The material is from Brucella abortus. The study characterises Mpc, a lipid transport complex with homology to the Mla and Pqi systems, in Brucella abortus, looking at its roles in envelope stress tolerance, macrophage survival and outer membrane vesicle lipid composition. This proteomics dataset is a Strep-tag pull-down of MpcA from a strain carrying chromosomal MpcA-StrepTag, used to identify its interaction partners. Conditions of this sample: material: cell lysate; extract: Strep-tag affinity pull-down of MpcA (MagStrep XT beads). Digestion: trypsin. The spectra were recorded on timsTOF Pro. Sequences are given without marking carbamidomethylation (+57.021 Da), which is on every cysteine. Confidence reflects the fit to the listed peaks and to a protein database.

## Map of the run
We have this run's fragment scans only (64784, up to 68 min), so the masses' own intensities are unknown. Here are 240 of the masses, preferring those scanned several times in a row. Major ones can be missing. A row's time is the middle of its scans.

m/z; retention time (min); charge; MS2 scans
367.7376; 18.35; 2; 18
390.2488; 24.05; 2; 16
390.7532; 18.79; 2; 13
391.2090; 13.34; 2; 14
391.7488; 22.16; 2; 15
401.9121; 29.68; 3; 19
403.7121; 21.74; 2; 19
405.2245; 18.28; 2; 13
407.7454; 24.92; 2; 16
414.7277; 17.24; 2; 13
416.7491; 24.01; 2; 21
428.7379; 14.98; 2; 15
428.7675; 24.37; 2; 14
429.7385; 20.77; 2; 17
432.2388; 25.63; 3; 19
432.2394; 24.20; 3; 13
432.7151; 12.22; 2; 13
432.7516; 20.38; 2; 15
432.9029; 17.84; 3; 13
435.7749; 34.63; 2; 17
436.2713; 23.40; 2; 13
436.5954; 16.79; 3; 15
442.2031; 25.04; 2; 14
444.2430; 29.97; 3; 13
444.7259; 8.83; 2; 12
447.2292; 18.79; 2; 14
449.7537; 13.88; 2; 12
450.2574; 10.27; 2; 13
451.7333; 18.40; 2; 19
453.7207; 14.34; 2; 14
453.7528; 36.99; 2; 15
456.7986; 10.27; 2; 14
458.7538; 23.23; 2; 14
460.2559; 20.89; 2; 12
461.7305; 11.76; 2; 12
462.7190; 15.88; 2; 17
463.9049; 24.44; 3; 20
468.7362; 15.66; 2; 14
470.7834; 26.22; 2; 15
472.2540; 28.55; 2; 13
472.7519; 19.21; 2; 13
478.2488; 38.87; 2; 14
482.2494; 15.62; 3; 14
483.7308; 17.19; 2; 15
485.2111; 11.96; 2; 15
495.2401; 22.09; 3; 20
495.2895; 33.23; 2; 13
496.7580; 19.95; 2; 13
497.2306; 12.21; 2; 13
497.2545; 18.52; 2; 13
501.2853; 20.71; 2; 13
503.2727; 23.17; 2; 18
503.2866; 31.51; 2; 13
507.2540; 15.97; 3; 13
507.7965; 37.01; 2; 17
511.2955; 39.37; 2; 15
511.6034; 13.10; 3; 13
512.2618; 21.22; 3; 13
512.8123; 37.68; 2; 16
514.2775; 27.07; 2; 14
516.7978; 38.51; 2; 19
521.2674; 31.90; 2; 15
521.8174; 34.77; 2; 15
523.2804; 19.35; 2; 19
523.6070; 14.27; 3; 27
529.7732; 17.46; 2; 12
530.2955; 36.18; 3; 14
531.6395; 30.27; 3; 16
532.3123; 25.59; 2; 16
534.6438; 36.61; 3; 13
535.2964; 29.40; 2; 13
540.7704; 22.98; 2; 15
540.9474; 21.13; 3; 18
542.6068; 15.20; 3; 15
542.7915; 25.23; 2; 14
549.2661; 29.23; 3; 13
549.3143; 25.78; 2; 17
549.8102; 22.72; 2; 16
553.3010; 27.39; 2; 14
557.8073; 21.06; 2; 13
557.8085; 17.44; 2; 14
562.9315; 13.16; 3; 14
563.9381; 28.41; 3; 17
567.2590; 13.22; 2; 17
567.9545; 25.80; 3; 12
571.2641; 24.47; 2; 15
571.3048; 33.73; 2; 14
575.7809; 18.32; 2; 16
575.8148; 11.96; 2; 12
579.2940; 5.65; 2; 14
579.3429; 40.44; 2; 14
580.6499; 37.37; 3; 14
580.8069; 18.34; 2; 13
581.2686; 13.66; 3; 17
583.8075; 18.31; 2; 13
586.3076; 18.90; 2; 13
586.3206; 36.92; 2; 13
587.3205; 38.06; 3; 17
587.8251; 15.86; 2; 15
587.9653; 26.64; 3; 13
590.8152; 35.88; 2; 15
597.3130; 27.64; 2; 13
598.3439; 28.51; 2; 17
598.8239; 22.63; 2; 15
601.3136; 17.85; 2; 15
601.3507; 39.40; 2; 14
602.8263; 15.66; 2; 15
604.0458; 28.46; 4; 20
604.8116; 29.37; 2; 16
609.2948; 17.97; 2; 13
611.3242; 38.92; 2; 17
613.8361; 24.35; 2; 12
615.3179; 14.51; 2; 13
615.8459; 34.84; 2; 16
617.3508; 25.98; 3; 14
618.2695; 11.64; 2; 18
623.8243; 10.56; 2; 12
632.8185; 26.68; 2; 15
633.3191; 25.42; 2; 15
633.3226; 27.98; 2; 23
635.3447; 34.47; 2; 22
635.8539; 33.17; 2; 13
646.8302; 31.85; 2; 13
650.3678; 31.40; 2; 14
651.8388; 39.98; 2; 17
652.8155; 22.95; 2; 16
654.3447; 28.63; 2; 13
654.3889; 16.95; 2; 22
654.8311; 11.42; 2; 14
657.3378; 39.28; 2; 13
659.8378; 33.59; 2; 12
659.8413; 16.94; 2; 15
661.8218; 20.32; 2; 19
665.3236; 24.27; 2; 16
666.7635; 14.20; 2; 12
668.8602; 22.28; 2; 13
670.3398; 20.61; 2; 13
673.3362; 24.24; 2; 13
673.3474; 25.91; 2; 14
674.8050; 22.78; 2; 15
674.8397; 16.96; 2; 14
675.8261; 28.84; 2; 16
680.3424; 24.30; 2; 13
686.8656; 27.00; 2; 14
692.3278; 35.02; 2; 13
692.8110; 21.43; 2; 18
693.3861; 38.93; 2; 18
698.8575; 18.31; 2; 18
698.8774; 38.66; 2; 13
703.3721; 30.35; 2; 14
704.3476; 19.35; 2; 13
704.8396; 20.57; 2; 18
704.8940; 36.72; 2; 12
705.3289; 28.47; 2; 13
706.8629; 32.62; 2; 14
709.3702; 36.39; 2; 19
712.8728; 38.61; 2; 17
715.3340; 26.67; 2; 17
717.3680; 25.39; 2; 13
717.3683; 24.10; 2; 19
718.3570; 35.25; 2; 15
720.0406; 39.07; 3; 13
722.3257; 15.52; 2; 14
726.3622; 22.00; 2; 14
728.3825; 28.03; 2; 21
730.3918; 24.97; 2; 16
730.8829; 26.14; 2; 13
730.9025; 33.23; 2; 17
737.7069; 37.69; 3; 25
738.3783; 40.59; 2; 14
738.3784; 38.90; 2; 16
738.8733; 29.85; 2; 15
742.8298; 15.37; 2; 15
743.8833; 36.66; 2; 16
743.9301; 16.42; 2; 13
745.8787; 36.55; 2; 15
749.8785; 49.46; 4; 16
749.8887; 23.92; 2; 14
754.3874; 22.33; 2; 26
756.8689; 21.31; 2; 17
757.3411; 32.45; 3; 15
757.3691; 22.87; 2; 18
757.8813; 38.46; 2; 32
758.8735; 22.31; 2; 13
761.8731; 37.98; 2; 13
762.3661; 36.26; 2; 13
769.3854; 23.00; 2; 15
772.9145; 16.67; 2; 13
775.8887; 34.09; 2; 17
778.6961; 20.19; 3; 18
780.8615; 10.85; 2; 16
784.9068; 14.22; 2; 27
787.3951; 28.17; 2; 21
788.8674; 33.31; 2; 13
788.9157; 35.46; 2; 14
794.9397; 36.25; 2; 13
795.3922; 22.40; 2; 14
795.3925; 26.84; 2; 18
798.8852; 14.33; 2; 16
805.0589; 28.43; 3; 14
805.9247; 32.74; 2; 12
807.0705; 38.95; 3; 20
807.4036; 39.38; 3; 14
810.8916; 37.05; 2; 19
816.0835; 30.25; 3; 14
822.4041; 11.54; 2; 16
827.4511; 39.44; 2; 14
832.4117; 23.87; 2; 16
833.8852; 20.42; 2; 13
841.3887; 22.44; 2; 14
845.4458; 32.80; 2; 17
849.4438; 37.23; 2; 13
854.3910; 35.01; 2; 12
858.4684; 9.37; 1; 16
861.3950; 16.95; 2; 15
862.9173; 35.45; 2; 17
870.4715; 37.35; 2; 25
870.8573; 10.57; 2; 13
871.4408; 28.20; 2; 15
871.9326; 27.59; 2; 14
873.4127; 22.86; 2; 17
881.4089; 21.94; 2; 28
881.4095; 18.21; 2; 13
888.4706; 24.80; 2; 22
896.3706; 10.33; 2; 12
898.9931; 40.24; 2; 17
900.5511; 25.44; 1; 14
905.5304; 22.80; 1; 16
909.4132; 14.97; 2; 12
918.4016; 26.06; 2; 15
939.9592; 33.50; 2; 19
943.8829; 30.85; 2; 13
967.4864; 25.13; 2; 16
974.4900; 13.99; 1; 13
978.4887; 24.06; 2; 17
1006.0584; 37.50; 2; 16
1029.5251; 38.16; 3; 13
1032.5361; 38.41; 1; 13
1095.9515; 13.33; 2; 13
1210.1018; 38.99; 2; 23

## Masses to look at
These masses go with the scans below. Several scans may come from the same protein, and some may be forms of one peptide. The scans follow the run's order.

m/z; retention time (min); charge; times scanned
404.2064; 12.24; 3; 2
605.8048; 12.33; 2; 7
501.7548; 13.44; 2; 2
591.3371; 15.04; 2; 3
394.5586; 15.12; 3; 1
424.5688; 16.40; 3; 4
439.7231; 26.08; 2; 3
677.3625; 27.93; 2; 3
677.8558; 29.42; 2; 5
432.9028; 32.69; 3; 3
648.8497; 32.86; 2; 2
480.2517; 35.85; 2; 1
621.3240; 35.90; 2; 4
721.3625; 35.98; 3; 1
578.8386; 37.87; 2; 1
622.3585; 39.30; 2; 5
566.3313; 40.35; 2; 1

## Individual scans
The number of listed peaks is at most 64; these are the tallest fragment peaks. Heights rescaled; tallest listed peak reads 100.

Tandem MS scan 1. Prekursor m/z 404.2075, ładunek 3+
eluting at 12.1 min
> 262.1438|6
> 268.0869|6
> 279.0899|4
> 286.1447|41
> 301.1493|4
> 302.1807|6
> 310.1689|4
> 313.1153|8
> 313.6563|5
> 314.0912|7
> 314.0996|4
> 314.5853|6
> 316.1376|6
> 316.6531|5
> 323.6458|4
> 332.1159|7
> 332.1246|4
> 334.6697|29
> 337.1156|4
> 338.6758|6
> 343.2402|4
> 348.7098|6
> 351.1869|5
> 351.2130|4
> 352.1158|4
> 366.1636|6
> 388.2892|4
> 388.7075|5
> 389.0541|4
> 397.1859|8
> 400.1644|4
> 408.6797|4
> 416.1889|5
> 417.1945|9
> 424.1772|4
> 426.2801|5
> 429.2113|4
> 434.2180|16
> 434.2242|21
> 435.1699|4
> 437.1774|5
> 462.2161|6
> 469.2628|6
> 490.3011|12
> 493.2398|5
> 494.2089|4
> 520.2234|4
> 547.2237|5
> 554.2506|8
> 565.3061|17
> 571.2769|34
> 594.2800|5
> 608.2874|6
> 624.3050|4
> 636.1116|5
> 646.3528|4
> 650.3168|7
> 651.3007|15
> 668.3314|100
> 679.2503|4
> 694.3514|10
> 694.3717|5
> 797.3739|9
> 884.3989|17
Plausible peptides: {"LVNSEPHMQR": "confident, 99%"}
Identified fragments:
286.1447  y4++
301.1493  internal VNS
334.6697  y5++
417.1945  y3-NH3+
434.2180  y3+
554.2506  y4-NH3+
571.2769  y4+
651.3007  y5-NH3+
668.3314  y5+
797.3739  y6+
884.3989  y7+

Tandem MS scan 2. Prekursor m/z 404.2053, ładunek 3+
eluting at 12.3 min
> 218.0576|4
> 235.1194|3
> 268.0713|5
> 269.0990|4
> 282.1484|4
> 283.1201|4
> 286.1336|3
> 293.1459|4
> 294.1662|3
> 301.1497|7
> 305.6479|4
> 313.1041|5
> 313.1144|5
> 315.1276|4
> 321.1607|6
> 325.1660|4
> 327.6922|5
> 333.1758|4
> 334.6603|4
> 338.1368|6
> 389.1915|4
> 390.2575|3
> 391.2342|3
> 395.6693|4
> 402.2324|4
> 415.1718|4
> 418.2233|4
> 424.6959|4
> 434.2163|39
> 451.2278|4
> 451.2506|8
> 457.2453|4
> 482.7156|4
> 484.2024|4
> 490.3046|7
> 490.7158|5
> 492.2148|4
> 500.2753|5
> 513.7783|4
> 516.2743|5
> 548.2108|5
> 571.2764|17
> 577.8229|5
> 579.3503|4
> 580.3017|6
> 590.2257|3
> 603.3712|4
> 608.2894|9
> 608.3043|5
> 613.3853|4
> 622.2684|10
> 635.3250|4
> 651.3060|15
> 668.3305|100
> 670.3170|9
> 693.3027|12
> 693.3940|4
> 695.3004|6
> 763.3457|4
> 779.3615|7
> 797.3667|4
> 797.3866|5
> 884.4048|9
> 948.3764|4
The same precursor as scan 1 and at about the same time. Shared peaks include that scan's y3+, y4+, y5+, y6+ and y7+.
Plausible peptides: {"LVNSEPHMQR": "confident, 99%"}
Identified fragments:
235.1194  internal PH
301.1497  internal VNS
389.1915  b7++
434.2163  y3+
490.7158  y8-H2O++
571.2764  y4+
651.3060  y5-NH3+
668.3305  y5+
779.3615  y6-H2O+
797.3667  y6+
884.4048  y7+

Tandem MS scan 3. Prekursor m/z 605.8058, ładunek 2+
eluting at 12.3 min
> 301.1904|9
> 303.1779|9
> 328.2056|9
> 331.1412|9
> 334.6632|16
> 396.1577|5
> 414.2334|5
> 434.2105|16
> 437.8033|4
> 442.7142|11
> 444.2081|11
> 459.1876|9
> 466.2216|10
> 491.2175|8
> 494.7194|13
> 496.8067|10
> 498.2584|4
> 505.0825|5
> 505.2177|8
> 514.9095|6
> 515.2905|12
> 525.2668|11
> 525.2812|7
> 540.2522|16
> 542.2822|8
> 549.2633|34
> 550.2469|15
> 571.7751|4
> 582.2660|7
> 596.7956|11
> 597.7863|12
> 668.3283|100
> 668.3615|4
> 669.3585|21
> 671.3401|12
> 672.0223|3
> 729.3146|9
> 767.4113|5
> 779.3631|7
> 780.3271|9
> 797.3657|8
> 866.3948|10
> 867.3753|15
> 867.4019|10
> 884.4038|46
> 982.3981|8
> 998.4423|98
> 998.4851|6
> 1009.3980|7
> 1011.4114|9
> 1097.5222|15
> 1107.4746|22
The same neutral mass as scan 2, in a different charge state and at about the same time. The peaks in common include that scan's y3+, y5+, y6+ and y7+.
Plausible peptides: {"LVNSEPHMQR": "confident, 99%"}
Identified fragments:
303.1779  y2+
334.6632  y5++
414.2334  b4+
434.2105  y3+
442.7142  y7++
491.2175  y8-NH3++
525.2668  b5-H2O+
540.2522  y9-H2O++
549.2633  y9++
596.7956  parent-H2O++
668.3283  y5+
779.3631  y6-H2O+
797.3657  y6+
866.3948  y7-H2O+
867.3753  y7-NH3+
867.4019  y7-H2O+ M+1
884.4038  y7+
998.4423  y8+
1097.5222  y9+

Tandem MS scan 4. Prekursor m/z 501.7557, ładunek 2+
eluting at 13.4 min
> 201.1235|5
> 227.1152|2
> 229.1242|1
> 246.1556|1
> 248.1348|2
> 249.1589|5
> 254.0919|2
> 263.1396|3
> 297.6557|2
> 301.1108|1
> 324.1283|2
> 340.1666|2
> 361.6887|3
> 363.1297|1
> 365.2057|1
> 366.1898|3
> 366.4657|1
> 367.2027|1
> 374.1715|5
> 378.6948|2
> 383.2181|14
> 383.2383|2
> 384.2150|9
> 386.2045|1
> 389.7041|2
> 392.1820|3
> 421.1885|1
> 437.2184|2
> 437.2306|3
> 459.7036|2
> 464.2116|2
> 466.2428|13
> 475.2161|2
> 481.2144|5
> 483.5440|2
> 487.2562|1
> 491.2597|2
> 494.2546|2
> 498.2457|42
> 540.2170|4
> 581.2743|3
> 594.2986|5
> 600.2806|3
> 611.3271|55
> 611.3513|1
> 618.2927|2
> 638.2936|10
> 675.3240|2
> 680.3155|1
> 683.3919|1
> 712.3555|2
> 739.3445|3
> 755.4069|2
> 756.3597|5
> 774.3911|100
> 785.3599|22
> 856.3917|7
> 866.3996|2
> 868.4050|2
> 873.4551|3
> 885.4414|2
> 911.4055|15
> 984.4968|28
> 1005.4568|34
Plausible peptides: {"EVYLDHAR": "confident, 99%"}
Identified fragments:
201.1235  a2+
246.1556  y2+
263.1396  internal VY
297.6557  y5-NH3++
324.1283  internal DHA
365.2057  y3-H2O+
366.1898  y3-NH3+
374.1715  b3-H2O+
378.6948  y6-H2O++
383.2181  y3+
392.1820  b3+
437.2184  internal LDHA
437.2306  y7++
481.2144  y4-NH3+
487.2562  b4-H2O+
498.2457  y4+
594.2986  y5-NH3+
611.3271  y5+
739.3445  b6-H2O+
774.3911  y6+
873.4551  y7+

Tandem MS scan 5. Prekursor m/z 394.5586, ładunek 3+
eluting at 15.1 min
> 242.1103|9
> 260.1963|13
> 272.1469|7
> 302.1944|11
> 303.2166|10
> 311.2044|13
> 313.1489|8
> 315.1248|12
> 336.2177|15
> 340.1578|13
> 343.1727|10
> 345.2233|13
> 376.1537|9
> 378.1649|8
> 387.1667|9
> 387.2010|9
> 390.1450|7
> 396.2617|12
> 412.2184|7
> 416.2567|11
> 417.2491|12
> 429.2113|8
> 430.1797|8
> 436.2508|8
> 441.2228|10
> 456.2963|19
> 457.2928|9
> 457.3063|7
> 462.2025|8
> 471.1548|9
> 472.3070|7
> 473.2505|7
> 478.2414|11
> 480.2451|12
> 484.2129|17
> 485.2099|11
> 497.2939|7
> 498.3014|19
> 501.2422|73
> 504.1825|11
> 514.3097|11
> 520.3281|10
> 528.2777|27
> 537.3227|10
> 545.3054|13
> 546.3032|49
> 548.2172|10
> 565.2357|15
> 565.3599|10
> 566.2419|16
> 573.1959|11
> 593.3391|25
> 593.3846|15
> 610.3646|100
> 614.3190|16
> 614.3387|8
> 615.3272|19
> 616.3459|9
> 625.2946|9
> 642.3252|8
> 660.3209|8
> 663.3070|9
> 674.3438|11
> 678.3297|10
Plausible peptides: {"TIGDGKPGPIAR": "probable, 90%"}
Identified fragments:
412.2184  b9++
456.2963  y4+
593.3391  y6-NH3+
610.3646  y6+

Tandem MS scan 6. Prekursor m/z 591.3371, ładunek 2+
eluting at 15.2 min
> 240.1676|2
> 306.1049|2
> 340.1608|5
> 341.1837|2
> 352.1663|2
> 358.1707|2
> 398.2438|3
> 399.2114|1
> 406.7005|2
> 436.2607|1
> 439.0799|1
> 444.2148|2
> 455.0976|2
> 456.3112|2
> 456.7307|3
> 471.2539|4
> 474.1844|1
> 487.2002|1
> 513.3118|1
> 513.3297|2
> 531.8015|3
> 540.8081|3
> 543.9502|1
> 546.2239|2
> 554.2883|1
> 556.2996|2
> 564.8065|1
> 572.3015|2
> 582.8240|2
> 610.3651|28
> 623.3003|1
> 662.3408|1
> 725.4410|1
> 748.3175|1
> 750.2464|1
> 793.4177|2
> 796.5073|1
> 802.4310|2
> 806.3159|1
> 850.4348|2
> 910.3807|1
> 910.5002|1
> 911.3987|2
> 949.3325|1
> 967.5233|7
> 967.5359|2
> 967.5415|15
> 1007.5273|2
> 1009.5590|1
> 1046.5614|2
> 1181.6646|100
Plausible peptides: {"TIGDGKPGPIAR": "confident, 99%"}
Identified fragments:
358.1707  internal GDGK
398.2438  y8++
513.3118  y5+
531.8015  y11-H2O++
540.8081  y11++
554.2883  b6-H2O+
572.3015  b6+
582.8240  parent-NH3++
610.3651  y6+
910.5002  y9+
967.5359  y10+
1181.6646  parent+

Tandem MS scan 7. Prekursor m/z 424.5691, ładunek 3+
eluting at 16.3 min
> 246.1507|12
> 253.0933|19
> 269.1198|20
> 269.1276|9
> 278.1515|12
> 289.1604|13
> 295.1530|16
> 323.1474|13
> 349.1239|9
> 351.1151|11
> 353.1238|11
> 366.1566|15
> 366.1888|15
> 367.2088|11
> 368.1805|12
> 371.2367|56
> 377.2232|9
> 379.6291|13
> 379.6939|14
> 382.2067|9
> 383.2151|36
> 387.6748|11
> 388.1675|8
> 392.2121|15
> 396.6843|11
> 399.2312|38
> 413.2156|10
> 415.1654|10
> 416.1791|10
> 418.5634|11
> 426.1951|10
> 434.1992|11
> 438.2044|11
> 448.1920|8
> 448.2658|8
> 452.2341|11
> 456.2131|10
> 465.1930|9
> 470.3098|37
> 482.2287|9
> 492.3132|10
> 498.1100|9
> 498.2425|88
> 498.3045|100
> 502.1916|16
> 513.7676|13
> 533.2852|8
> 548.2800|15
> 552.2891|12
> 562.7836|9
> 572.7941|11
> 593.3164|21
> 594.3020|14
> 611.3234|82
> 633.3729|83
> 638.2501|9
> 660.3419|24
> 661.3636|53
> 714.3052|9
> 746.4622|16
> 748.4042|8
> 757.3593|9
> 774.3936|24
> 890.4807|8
Against scan 4, the neutral mass is about 269.19 Da heavier. Shared peaks include that scan's y3+, y4+, y5+ and y6+. Shifted by that mass: scan 4's b3+ to 661.3636 (b5+ here).
Plausible peptides: {"LREVYLDHAR": "confident, 99%"}
Identified fragments:
253.0933  internal DH
366.1888  y3-NH3+
371.2367  a3+
382.2067  b3-NH3+
383.2151  y3+
399.2312  b3+
418.5634  parent-H2O+++
470.3098  a4+
498.2425  y4+
498.3045  b4+
513.7676  b8++
548.2800  internal REVY
593.3164  y5-H2O+
594.3020  y5-NH3+
611.3234  y5+
633.3729  a5+
661.3636  b5+
757.3593  y6-NH3+
774.3936  y6+

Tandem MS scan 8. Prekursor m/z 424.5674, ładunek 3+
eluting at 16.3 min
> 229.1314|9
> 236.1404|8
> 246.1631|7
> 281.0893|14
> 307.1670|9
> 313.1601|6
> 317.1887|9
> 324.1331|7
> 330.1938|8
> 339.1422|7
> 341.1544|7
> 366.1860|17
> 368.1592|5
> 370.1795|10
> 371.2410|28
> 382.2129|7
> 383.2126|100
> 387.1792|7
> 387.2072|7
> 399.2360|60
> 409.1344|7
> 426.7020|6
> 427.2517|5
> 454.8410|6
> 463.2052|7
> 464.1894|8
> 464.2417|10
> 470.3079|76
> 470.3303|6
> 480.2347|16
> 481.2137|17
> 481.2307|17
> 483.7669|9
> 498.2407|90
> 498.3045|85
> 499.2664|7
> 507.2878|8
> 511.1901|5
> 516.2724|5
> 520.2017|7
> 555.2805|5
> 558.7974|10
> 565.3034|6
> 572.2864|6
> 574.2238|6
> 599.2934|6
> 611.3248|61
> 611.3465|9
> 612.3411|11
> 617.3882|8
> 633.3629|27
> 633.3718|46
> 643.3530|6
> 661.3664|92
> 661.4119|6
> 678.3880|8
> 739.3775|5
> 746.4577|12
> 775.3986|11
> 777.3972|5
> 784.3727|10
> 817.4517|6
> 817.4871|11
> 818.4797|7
Same precursor as scan 7 and at about the same time. Shared peaks include that scan's b3+, b4+, b5+, y3+, y4+ and y5+.
Plausible peptides: {"LREVYLDHAR": "confident, 99%"}
Identified fragments:
229.1314  y2-NH3+
366.1860  y3-NH3+
371.2410  a3+
382.2129  b3-NH3+
383.2126  y3+
399.2360  b3+
470.3079  a4+
480.2347  y4-H2O+
481.2137  y4-NH3+
498.2407  y4+
498.3045  b4+
611.3248  y5+
633.3718  a5+
643.3530  b5-H2O+
661.3664  b5+

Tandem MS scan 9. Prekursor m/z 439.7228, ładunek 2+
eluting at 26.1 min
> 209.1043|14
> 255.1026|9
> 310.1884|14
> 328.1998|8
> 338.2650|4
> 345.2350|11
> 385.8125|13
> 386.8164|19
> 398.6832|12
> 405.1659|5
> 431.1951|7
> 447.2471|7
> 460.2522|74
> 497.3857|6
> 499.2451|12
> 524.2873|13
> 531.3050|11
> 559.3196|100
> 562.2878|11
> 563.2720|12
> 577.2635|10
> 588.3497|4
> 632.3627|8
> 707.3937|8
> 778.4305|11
Plausible peptides: unassigned

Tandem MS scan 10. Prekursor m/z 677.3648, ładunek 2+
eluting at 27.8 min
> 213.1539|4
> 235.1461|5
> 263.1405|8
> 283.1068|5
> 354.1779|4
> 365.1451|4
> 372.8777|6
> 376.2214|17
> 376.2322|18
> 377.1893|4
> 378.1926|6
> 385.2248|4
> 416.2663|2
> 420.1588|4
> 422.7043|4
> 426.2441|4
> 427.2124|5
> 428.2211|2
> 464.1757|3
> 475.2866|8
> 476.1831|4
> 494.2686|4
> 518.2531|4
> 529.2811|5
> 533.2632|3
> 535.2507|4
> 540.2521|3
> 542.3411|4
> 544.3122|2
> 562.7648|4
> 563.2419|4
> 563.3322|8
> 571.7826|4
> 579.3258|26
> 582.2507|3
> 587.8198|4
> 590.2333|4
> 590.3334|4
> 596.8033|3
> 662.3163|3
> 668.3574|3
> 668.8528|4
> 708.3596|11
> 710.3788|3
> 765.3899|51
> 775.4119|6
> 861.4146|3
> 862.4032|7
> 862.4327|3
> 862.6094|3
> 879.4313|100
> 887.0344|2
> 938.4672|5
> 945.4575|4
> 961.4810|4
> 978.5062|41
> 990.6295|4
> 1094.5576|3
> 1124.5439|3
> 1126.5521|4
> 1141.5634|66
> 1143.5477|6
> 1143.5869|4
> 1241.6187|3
Plausible peptides: {"IVYVNGEYVAAR": "confident, 99%"}
Identified fragments:
235.1461  internal VY-CO
263.1405  internal VY
376.2214  b3+
416.2663  y4+
464.1757  internal NGEY
475.2866  b4+
562.7648  y10-NH3++
579.3258  y5+
668.3574  parent-H2O++
668.8528  parent-NH3++
708.3596  y6+
765.3899  y7+
775.4119  b7+
861.4146  y8-H2O+
862.4032  y8-NH3+
879.4313  y8+
938.4672  b8+
961.4810  y9-NH3+
978.5062  y9+
1124.5439  y10-NH3+
1141.5634  y10+

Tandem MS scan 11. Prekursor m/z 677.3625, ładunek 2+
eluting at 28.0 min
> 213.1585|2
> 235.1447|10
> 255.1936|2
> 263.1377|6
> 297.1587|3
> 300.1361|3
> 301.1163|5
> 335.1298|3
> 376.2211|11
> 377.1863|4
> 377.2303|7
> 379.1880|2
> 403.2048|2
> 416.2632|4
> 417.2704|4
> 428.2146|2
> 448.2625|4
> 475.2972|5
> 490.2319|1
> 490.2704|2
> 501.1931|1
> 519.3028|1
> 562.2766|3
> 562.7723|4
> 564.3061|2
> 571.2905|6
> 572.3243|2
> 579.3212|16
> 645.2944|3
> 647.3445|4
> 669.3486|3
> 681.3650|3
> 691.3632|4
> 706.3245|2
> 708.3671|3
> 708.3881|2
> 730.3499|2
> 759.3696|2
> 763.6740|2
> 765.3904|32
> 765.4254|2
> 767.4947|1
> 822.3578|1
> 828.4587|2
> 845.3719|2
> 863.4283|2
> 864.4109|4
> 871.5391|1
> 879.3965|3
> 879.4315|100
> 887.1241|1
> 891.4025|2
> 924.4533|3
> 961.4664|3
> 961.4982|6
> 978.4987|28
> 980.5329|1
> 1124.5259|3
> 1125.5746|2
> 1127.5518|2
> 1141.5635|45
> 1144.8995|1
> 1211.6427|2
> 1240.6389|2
Same precursor as scan 10 and at about the same time. The peaks in common include scan 10's b4+, y4+, y5+, y6+, y7+, y8+, y9+ and y10+.
Plausible peptides: {"IVYVNGEYVAAR": "confident, 99%"}
Identified fragments:
213.1585  b2+
235.1447  internal VY-CO
263.1377  internal VY
301.1163  internal NGE
376.2211  b3+
416.2632  y4+
475.2972  b4+
562.2766  y10-H2O++
562.7723  y10-NH3++
571.2905  y10++
579.3212  y5+
708.3671  y6+
765.3904  y7+
879.4315  y8+
961.4664  y9-NH3+
978.4987  y9+
1124.5259  y10-NH3+
1141.5635  y10+
1240.6389  y11+

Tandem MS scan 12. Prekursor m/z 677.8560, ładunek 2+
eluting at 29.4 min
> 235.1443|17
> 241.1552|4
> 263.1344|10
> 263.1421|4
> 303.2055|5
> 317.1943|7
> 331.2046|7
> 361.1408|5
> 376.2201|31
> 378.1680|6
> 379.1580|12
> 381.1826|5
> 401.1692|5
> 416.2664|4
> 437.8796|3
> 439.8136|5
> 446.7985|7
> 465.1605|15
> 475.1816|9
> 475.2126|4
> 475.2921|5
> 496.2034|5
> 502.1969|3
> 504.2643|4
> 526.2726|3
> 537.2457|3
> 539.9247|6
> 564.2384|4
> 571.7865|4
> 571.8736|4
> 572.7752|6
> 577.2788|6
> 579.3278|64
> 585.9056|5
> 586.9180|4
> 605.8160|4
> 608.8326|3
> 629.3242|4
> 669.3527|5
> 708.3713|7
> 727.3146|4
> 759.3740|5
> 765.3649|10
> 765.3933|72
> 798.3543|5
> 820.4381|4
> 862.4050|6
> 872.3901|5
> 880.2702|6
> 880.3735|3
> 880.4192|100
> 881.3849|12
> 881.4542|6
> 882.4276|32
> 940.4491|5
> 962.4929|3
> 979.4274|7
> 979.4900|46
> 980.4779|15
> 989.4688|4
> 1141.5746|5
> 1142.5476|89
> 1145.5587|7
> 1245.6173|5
Compared with scan 10, the neutral mass is about 0.98 Da heavier. The peaks in common include scan 10's b4+, y4+, y5+, y6+ and y7+. Moved by the same mass: that scan's y8+ to 880.4192, y9+ to 979.4900, y10+ to 1142.5476.
Plausible peptides: {"IVYVN[Deamidated]GEYVAAR": "confident, 99%"}
Identified fragments:
235.1443  internal VY-CO
263.1421  internal VY
317.1943  y3+
378.1680  internal YVN[Deamidated]
401.1692  internal VN[Deamidated]GE
416.2664  y4+
465.1605  internal N[Deamidated]GEY
475.2921  b4+
579.3278  y5+
708.3713  y6+
765.3933  y7+
862.4050  y8-H2O+
880.4192  y8+
979.4900  y9+
1142.5476  y10+

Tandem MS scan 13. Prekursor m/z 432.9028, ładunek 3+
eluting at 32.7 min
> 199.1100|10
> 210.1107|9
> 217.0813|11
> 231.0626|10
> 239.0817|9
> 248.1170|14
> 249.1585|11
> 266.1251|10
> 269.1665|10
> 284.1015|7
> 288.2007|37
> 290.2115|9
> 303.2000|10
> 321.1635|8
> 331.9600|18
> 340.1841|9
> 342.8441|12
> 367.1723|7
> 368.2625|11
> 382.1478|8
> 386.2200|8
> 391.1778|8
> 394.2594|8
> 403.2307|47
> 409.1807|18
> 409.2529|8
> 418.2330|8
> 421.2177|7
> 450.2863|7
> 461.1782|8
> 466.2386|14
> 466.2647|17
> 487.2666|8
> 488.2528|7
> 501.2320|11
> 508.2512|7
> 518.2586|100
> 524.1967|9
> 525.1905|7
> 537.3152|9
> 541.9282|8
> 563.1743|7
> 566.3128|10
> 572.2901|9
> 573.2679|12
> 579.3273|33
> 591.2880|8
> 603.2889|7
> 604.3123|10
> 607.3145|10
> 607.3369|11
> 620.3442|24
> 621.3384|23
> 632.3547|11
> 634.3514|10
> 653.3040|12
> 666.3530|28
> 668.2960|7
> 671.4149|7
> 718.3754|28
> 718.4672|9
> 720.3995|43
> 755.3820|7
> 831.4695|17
Plausible peptides: {"TGAHVLSLDDLR": "confident, 99%"}
Identified fragments:
266.1251  internal GAH
288.2007  y2+
367.1723  b4+
403.2307  y3+
466.2386  b5+
501.2320  y4-NH3+
518.2586  y4+
579.3273  b6+
666.3530  b7+
718.3754  y6+
831.4695  y7+

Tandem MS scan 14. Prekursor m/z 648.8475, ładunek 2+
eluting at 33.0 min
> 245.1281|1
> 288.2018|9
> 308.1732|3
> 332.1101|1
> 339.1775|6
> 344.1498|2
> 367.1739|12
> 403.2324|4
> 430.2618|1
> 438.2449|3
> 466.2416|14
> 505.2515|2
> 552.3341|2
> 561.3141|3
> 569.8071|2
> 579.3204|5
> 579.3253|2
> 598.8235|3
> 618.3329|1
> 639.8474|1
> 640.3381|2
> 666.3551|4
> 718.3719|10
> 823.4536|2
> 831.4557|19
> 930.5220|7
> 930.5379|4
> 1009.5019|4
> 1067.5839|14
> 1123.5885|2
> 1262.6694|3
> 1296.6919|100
Same neutral mass as scan 13, at another charge and at about the same time. The peaks in common include that scan's b4+, b5+, b6+, b7+, y2+, y3+, y6+ and y7+.
Plausible peptides: {"TGAHVLSLDDLR": "confident, 99%"}
Identified fragments:
288.2018  y2+
308.1732  internal AHV
339.1775  a4+
367.1739  b4+
403.2324  y3+
438.2449  a5+
466.2416  b5+
505.2515  b10++
561.3141  b6-H2O+
569.8071  y10++
579.3253  b6+
639.8474  parent-H2O++
640.3381  parent-NH3++
666.3551  b7+
718.3719  y6+
831.4557  y7+
930.5220  y8+
1009.5019  b10+
1067.5839  y9+
1296.6919  parent+

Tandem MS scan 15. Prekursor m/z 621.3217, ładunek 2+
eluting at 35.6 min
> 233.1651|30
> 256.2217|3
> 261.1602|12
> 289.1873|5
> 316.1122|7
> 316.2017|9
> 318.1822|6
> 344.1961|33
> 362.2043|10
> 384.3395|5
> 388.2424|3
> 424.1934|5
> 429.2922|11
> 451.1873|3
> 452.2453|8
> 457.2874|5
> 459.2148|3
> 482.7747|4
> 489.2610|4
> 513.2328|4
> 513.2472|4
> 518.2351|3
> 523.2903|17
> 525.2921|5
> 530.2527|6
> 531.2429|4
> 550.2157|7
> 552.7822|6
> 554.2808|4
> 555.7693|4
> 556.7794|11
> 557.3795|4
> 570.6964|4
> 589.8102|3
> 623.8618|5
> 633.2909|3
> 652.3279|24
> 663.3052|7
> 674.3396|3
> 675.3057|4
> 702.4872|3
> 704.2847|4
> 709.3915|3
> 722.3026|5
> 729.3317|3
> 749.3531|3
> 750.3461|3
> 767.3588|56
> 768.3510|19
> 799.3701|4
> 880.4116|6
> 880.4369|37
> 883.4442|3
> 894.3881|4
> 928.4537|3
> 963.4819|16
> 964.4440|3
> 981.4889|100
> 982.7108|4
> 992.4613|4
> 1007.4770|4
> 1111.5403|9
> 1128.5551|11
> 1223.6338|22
Plausible peptides: {"LFTIDEAYAAK": "confident, 99%"}
Identified fragments:
233.1651  a2+
261.1602  b2+
289.1873  y3+
316.1122  internal DEA
344.1961  b3-H2O+
362.2043  b3+
452.2453  y4+
457.2874  b4-H2O+
523.2903  y5+
555.7693  y10-H2O++
652.3279  y6+
749.3531  y7-H2O+
767.3588  y7+
880.4369  y8+
963.4819  y9-H2O+
964.4440  y9-NH3+
981.4889  y9+
1111.5403  y10-NH3+
1128.5551  y10+

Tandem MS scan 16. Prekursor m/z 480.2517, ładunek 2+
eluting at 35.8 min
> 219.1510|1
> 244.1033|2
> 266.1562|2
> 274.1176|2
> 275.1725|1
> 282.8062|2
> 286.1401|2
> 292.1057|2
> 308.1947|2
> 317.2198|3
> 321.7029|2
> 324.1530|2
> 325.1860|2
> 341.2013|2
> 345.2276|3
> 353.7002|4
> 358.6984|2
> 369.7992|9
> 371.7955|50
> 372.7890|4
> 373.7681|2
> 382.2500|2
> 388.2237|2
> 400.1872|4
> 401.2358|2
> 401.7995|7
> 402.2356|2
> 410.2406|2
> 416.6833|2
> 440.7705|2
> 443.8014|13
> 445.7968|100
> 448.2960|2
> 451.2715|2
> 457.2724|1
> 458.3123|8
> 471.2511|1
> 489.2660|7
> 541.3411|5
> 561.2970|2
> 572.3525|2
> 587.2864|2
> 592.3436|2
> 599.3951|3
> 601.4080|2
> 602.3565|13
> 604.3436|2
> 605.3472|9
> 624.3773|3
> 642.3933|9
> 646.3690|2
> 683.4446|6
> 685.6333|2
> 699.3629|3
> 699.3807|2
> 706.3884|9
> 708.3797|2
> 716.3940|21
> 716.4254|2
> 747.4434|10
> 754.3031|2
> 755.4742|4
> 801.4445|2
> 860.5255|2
Plausible peptides: {"GWNLGDIGK": "probable, 90%"}
Identified fragments:
244.1033  b2+
317.2198  y3+
358.6984  y7++
471.2511  parent-H2O++
489.2660  y5+
602.3565  y6+
699.3629  y7-NH3+
716.3940  y7+

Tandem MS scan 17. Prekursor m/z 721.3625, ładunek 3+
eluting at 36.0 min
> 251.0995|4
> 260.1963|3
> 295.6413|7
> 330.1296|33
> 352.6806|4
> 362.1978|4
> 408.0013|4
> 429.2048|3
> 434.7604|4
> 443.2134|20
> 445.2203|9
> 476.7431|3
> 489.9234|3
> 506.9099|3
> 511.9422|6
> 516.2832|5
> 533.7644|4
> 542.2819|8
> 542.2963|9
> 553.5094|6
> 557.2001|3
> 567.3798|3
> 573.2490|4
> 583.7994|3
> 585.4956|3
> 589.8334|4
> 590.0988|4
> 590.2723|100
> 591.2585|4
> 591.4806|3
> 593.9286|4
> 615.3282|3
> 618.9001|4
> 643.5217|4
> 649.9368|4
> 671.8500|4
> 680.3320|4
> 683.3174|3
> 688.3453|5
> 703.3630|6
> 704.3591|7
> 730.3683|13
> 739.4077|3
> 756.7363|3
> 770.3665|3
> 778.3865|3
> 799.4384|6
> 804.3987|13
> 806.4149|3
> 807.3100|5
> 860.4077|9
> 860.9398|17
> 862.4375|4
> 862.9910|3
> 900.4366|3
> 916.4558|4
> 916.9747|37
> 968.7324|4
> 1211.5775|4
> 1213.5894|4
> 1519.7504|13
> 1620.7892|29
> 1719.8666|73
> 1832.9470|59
Plausible peptides: {"DDVIVTRPNSNFTLPGCTR": "confident, 99%"}
Identified fragments:
295.6413  y5++
330.1296  b3+
443.2134  b4+
542.2819  b5+
573.2490  y5-NH3+
590.2723  y5+
703.3630  y6+
730.3683  b13++
778.3865  b14-NH3++
799.4384  b7+
804.3987  y7+
916.9747  y16++
1519.7504  y13+
1620.7892  y14+
1719.8666  y15+
1832.9470  y16+

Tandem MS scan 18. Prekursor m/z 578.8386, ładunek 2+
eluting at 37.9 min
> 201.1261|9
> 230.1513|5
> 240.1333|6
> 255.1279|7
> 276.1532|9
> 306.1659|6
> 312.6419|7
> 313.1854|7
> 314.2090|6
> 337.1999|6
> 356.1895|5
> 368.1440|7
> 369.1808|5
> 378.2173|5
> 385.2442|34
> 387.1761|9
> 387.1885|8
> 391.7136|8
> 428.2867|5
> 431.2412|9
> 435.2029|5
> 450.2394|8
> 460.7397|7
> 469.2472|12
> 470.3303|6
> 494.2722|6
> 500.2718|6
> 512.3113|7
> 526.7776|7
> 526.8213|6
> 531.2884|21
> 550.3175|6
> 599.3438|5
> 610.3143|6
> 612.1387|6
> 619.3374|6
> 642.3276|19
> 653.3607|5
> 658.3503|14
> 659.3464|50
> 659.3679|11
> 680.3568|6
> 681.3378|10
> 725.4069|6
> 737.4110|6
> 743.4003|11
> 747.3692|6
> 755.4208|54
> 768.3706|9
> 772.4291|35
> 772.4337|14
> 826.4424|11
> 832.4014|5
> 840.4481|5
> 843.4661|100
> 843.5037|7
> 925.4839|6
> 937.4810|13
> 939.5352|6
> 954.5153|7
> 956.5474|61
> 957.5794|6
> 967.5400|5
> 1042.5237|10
Plausible peptides: {"SLLALQNIER": "confident, 99%"}
Identified fragments:
201.1261  b2+
313.1854  internal ALQ
314.2090  b3+
356.1895  internal LQN
385.2442  b4+
531.2884  y4+
659.3464  y5+
772.4291  y6+
826.4424  y7-NH3+
843.4661  y7+
939.5352  y8-NH3+
956.5474  y8+

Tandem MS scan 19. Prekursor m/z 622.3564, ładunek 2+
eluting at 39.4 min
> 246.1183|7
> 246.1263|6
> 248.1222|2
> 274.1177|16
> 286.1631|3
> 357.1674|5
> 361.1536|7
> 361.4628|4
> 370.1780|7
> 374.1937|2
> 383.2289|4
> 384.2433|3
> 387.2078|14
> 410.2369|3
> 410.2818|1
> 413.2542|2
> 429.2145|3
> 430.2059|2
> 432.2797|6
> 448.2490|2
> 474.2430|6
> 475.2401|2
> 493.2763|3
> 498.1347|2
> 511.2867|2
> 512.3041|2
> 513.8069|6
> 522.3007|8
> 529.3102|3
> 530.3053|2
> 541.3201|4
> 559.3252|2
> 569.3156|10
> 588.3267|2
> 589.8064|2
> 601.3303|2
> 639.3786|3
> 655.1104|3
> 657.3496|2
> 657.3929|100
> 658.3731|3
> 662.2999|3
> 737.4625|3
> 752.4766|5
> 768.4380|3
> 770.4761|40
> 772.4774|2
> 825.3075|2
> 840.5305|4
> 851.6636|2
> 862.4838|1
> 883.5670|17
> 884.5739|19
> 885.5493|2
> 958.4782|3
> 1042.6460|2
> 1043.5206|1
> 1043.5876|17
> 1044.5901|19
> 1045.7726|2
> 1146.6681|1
Plausible peptides: {"TVCLLPQALTK": "confident, 99%"}
Identified fragments:
361.1536  b3+
387.2078  internal CLL
410.2369  internal LPQA
432.2797  y4+
474.2430  b4+
511.2867  internal PQALT
522.3007  y9++
569.3156  b5-H2O+
639.3786  y6-H2O+
657.3929  y6+
752.4766  y7-H2O+
770.4761  y7+
883.5670  y8+
1043.5876  y9+
1044.5901  y9+ M+1

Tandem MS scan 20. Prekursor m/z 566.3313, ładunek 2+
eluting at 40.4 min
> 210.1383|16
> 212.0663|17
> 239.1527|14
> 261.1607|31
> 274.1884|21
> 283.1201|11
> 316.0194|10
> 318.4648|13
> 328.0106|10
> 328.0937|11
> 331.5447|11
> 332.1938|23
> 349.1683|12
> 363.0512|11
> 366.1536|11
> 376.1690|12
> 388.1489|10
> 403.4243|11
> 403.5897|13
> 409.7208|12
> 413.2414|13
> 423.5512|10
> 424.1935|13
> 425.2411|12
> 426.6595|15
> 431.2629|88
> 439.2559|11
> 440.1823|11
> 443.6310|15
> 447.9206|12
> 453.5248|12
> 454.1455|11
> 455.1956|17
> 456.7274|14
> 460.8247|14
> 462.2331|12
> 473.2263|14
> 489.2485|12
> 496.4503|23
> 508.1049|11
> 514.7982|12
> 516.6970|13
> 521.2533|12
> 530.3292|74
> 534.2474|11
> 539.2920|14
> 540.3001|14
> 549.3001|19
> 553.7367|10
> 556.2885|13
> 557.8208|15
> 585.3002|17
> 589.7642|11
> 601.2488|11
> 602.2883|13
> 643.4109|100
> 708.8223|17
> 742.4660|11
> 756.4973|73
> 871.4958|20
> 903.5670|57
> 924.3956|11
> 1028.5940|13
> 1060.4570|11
Plausible peptides: {"NNFLLVVAGGK": "confident, 99%"}
Identified fragments:
212.0663  b2-NH3+
261.1607  y3+
332.1938  y4+
376.1690  b3+
431.2629  y5+
489.2485  b4+
530.3292  y6+
557.8208  parent-NH3++
585.3002  b5-NH3+
643.4109  y7+
756.4973  y8+
871.4958  b8+
903.5670  y9+

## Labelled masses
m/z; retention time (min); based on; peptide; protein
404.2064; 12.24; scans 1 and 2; LVNSEPHMQR; Probable branched-chain-amino-acid aminotransferase (Q579F2)
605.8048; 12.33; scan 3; LVNSEPHMQR; Probable branched-chain-amino-acid aminotransferase (Q579F2)
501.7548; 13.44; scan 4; EVYLDHAR; Probable branched-chain-amino-acid aminotransferase (Q579F2)
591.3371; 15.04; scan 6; TIGDGKPGPIAR; Probable branched-chain-amino-acid aminotransferase (Q579F2)
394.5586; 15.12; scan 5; TIGDGKPGPIAR; Probable branched-chain-amino-acid aminotransferase (Q579F2)
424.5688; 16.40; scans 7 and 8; LREVYLDHAR; Probable branched-chain-amino-acid aminotransferase (Q579F2)
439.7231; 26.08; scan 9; no label; -
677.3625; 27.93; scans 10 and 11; IVYVNGEYVAAR; Probable branched-chain-amino-acid aminotransferase (Q579F2)
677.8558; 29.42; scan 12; IVYVN[Deamidated]GEYVAAR; Probable branched-chain-amino-acid aminotransferase (Q579F2)
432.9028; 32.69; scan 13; TGAHVLSLDDLR; Probable branched-chain-amino-acid aminotransferase (Q579F2)
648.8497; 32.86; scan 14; TGAHVLSLDDLR; Probable branched-chain-amino-acid aminotransferase (Q579F2)
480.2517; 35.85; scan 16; GWNLGDIGK; Hypothetical mannosyltransferase (Q57EJ7)
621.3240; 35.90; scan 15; LFTIDEAYAAK; Probable branched-chain-amino-acid aminotransferase (Q579F2)
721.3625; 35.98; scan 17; DDVIVTRPNSNFTLPGCTR; Probable branched-chain-amino-acid aminotransferase (Q579F2)
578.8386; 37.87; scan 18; SLLALQNIER; Hypothetical mannosyltransferase (Q57EJ7)
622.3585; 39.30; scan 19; TVCLLPQALTK; Probable branched-chain-amino-acid aminotransferase (Q579F2)
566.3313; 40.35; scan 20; NNFLLVVAGGK; Hypothetical mannosyltransferase (Q57EJ7)

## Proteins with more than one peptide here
- Scans 1, 2, 3, 4, 5, 6, 7, 8, 10, 11, 12, 13, 14, 15, 17 and 19: 9 peptides of Probable branched-chain-amino-acid aminotransferase (BruAb2_0299, Q579F2). These scans cover residues 12-23, 51-60, 138-149, 157-167, 200-218, 236-246, 267-278 and 280-289 of its 293 residues.
- Scans 16, 18 and 20: 3 peptides of Hypothetical mannosyltransferase (BruAb1_0552, Q57EJ7). These scans cover residues 219-238 and 338-347 of its 372 residues.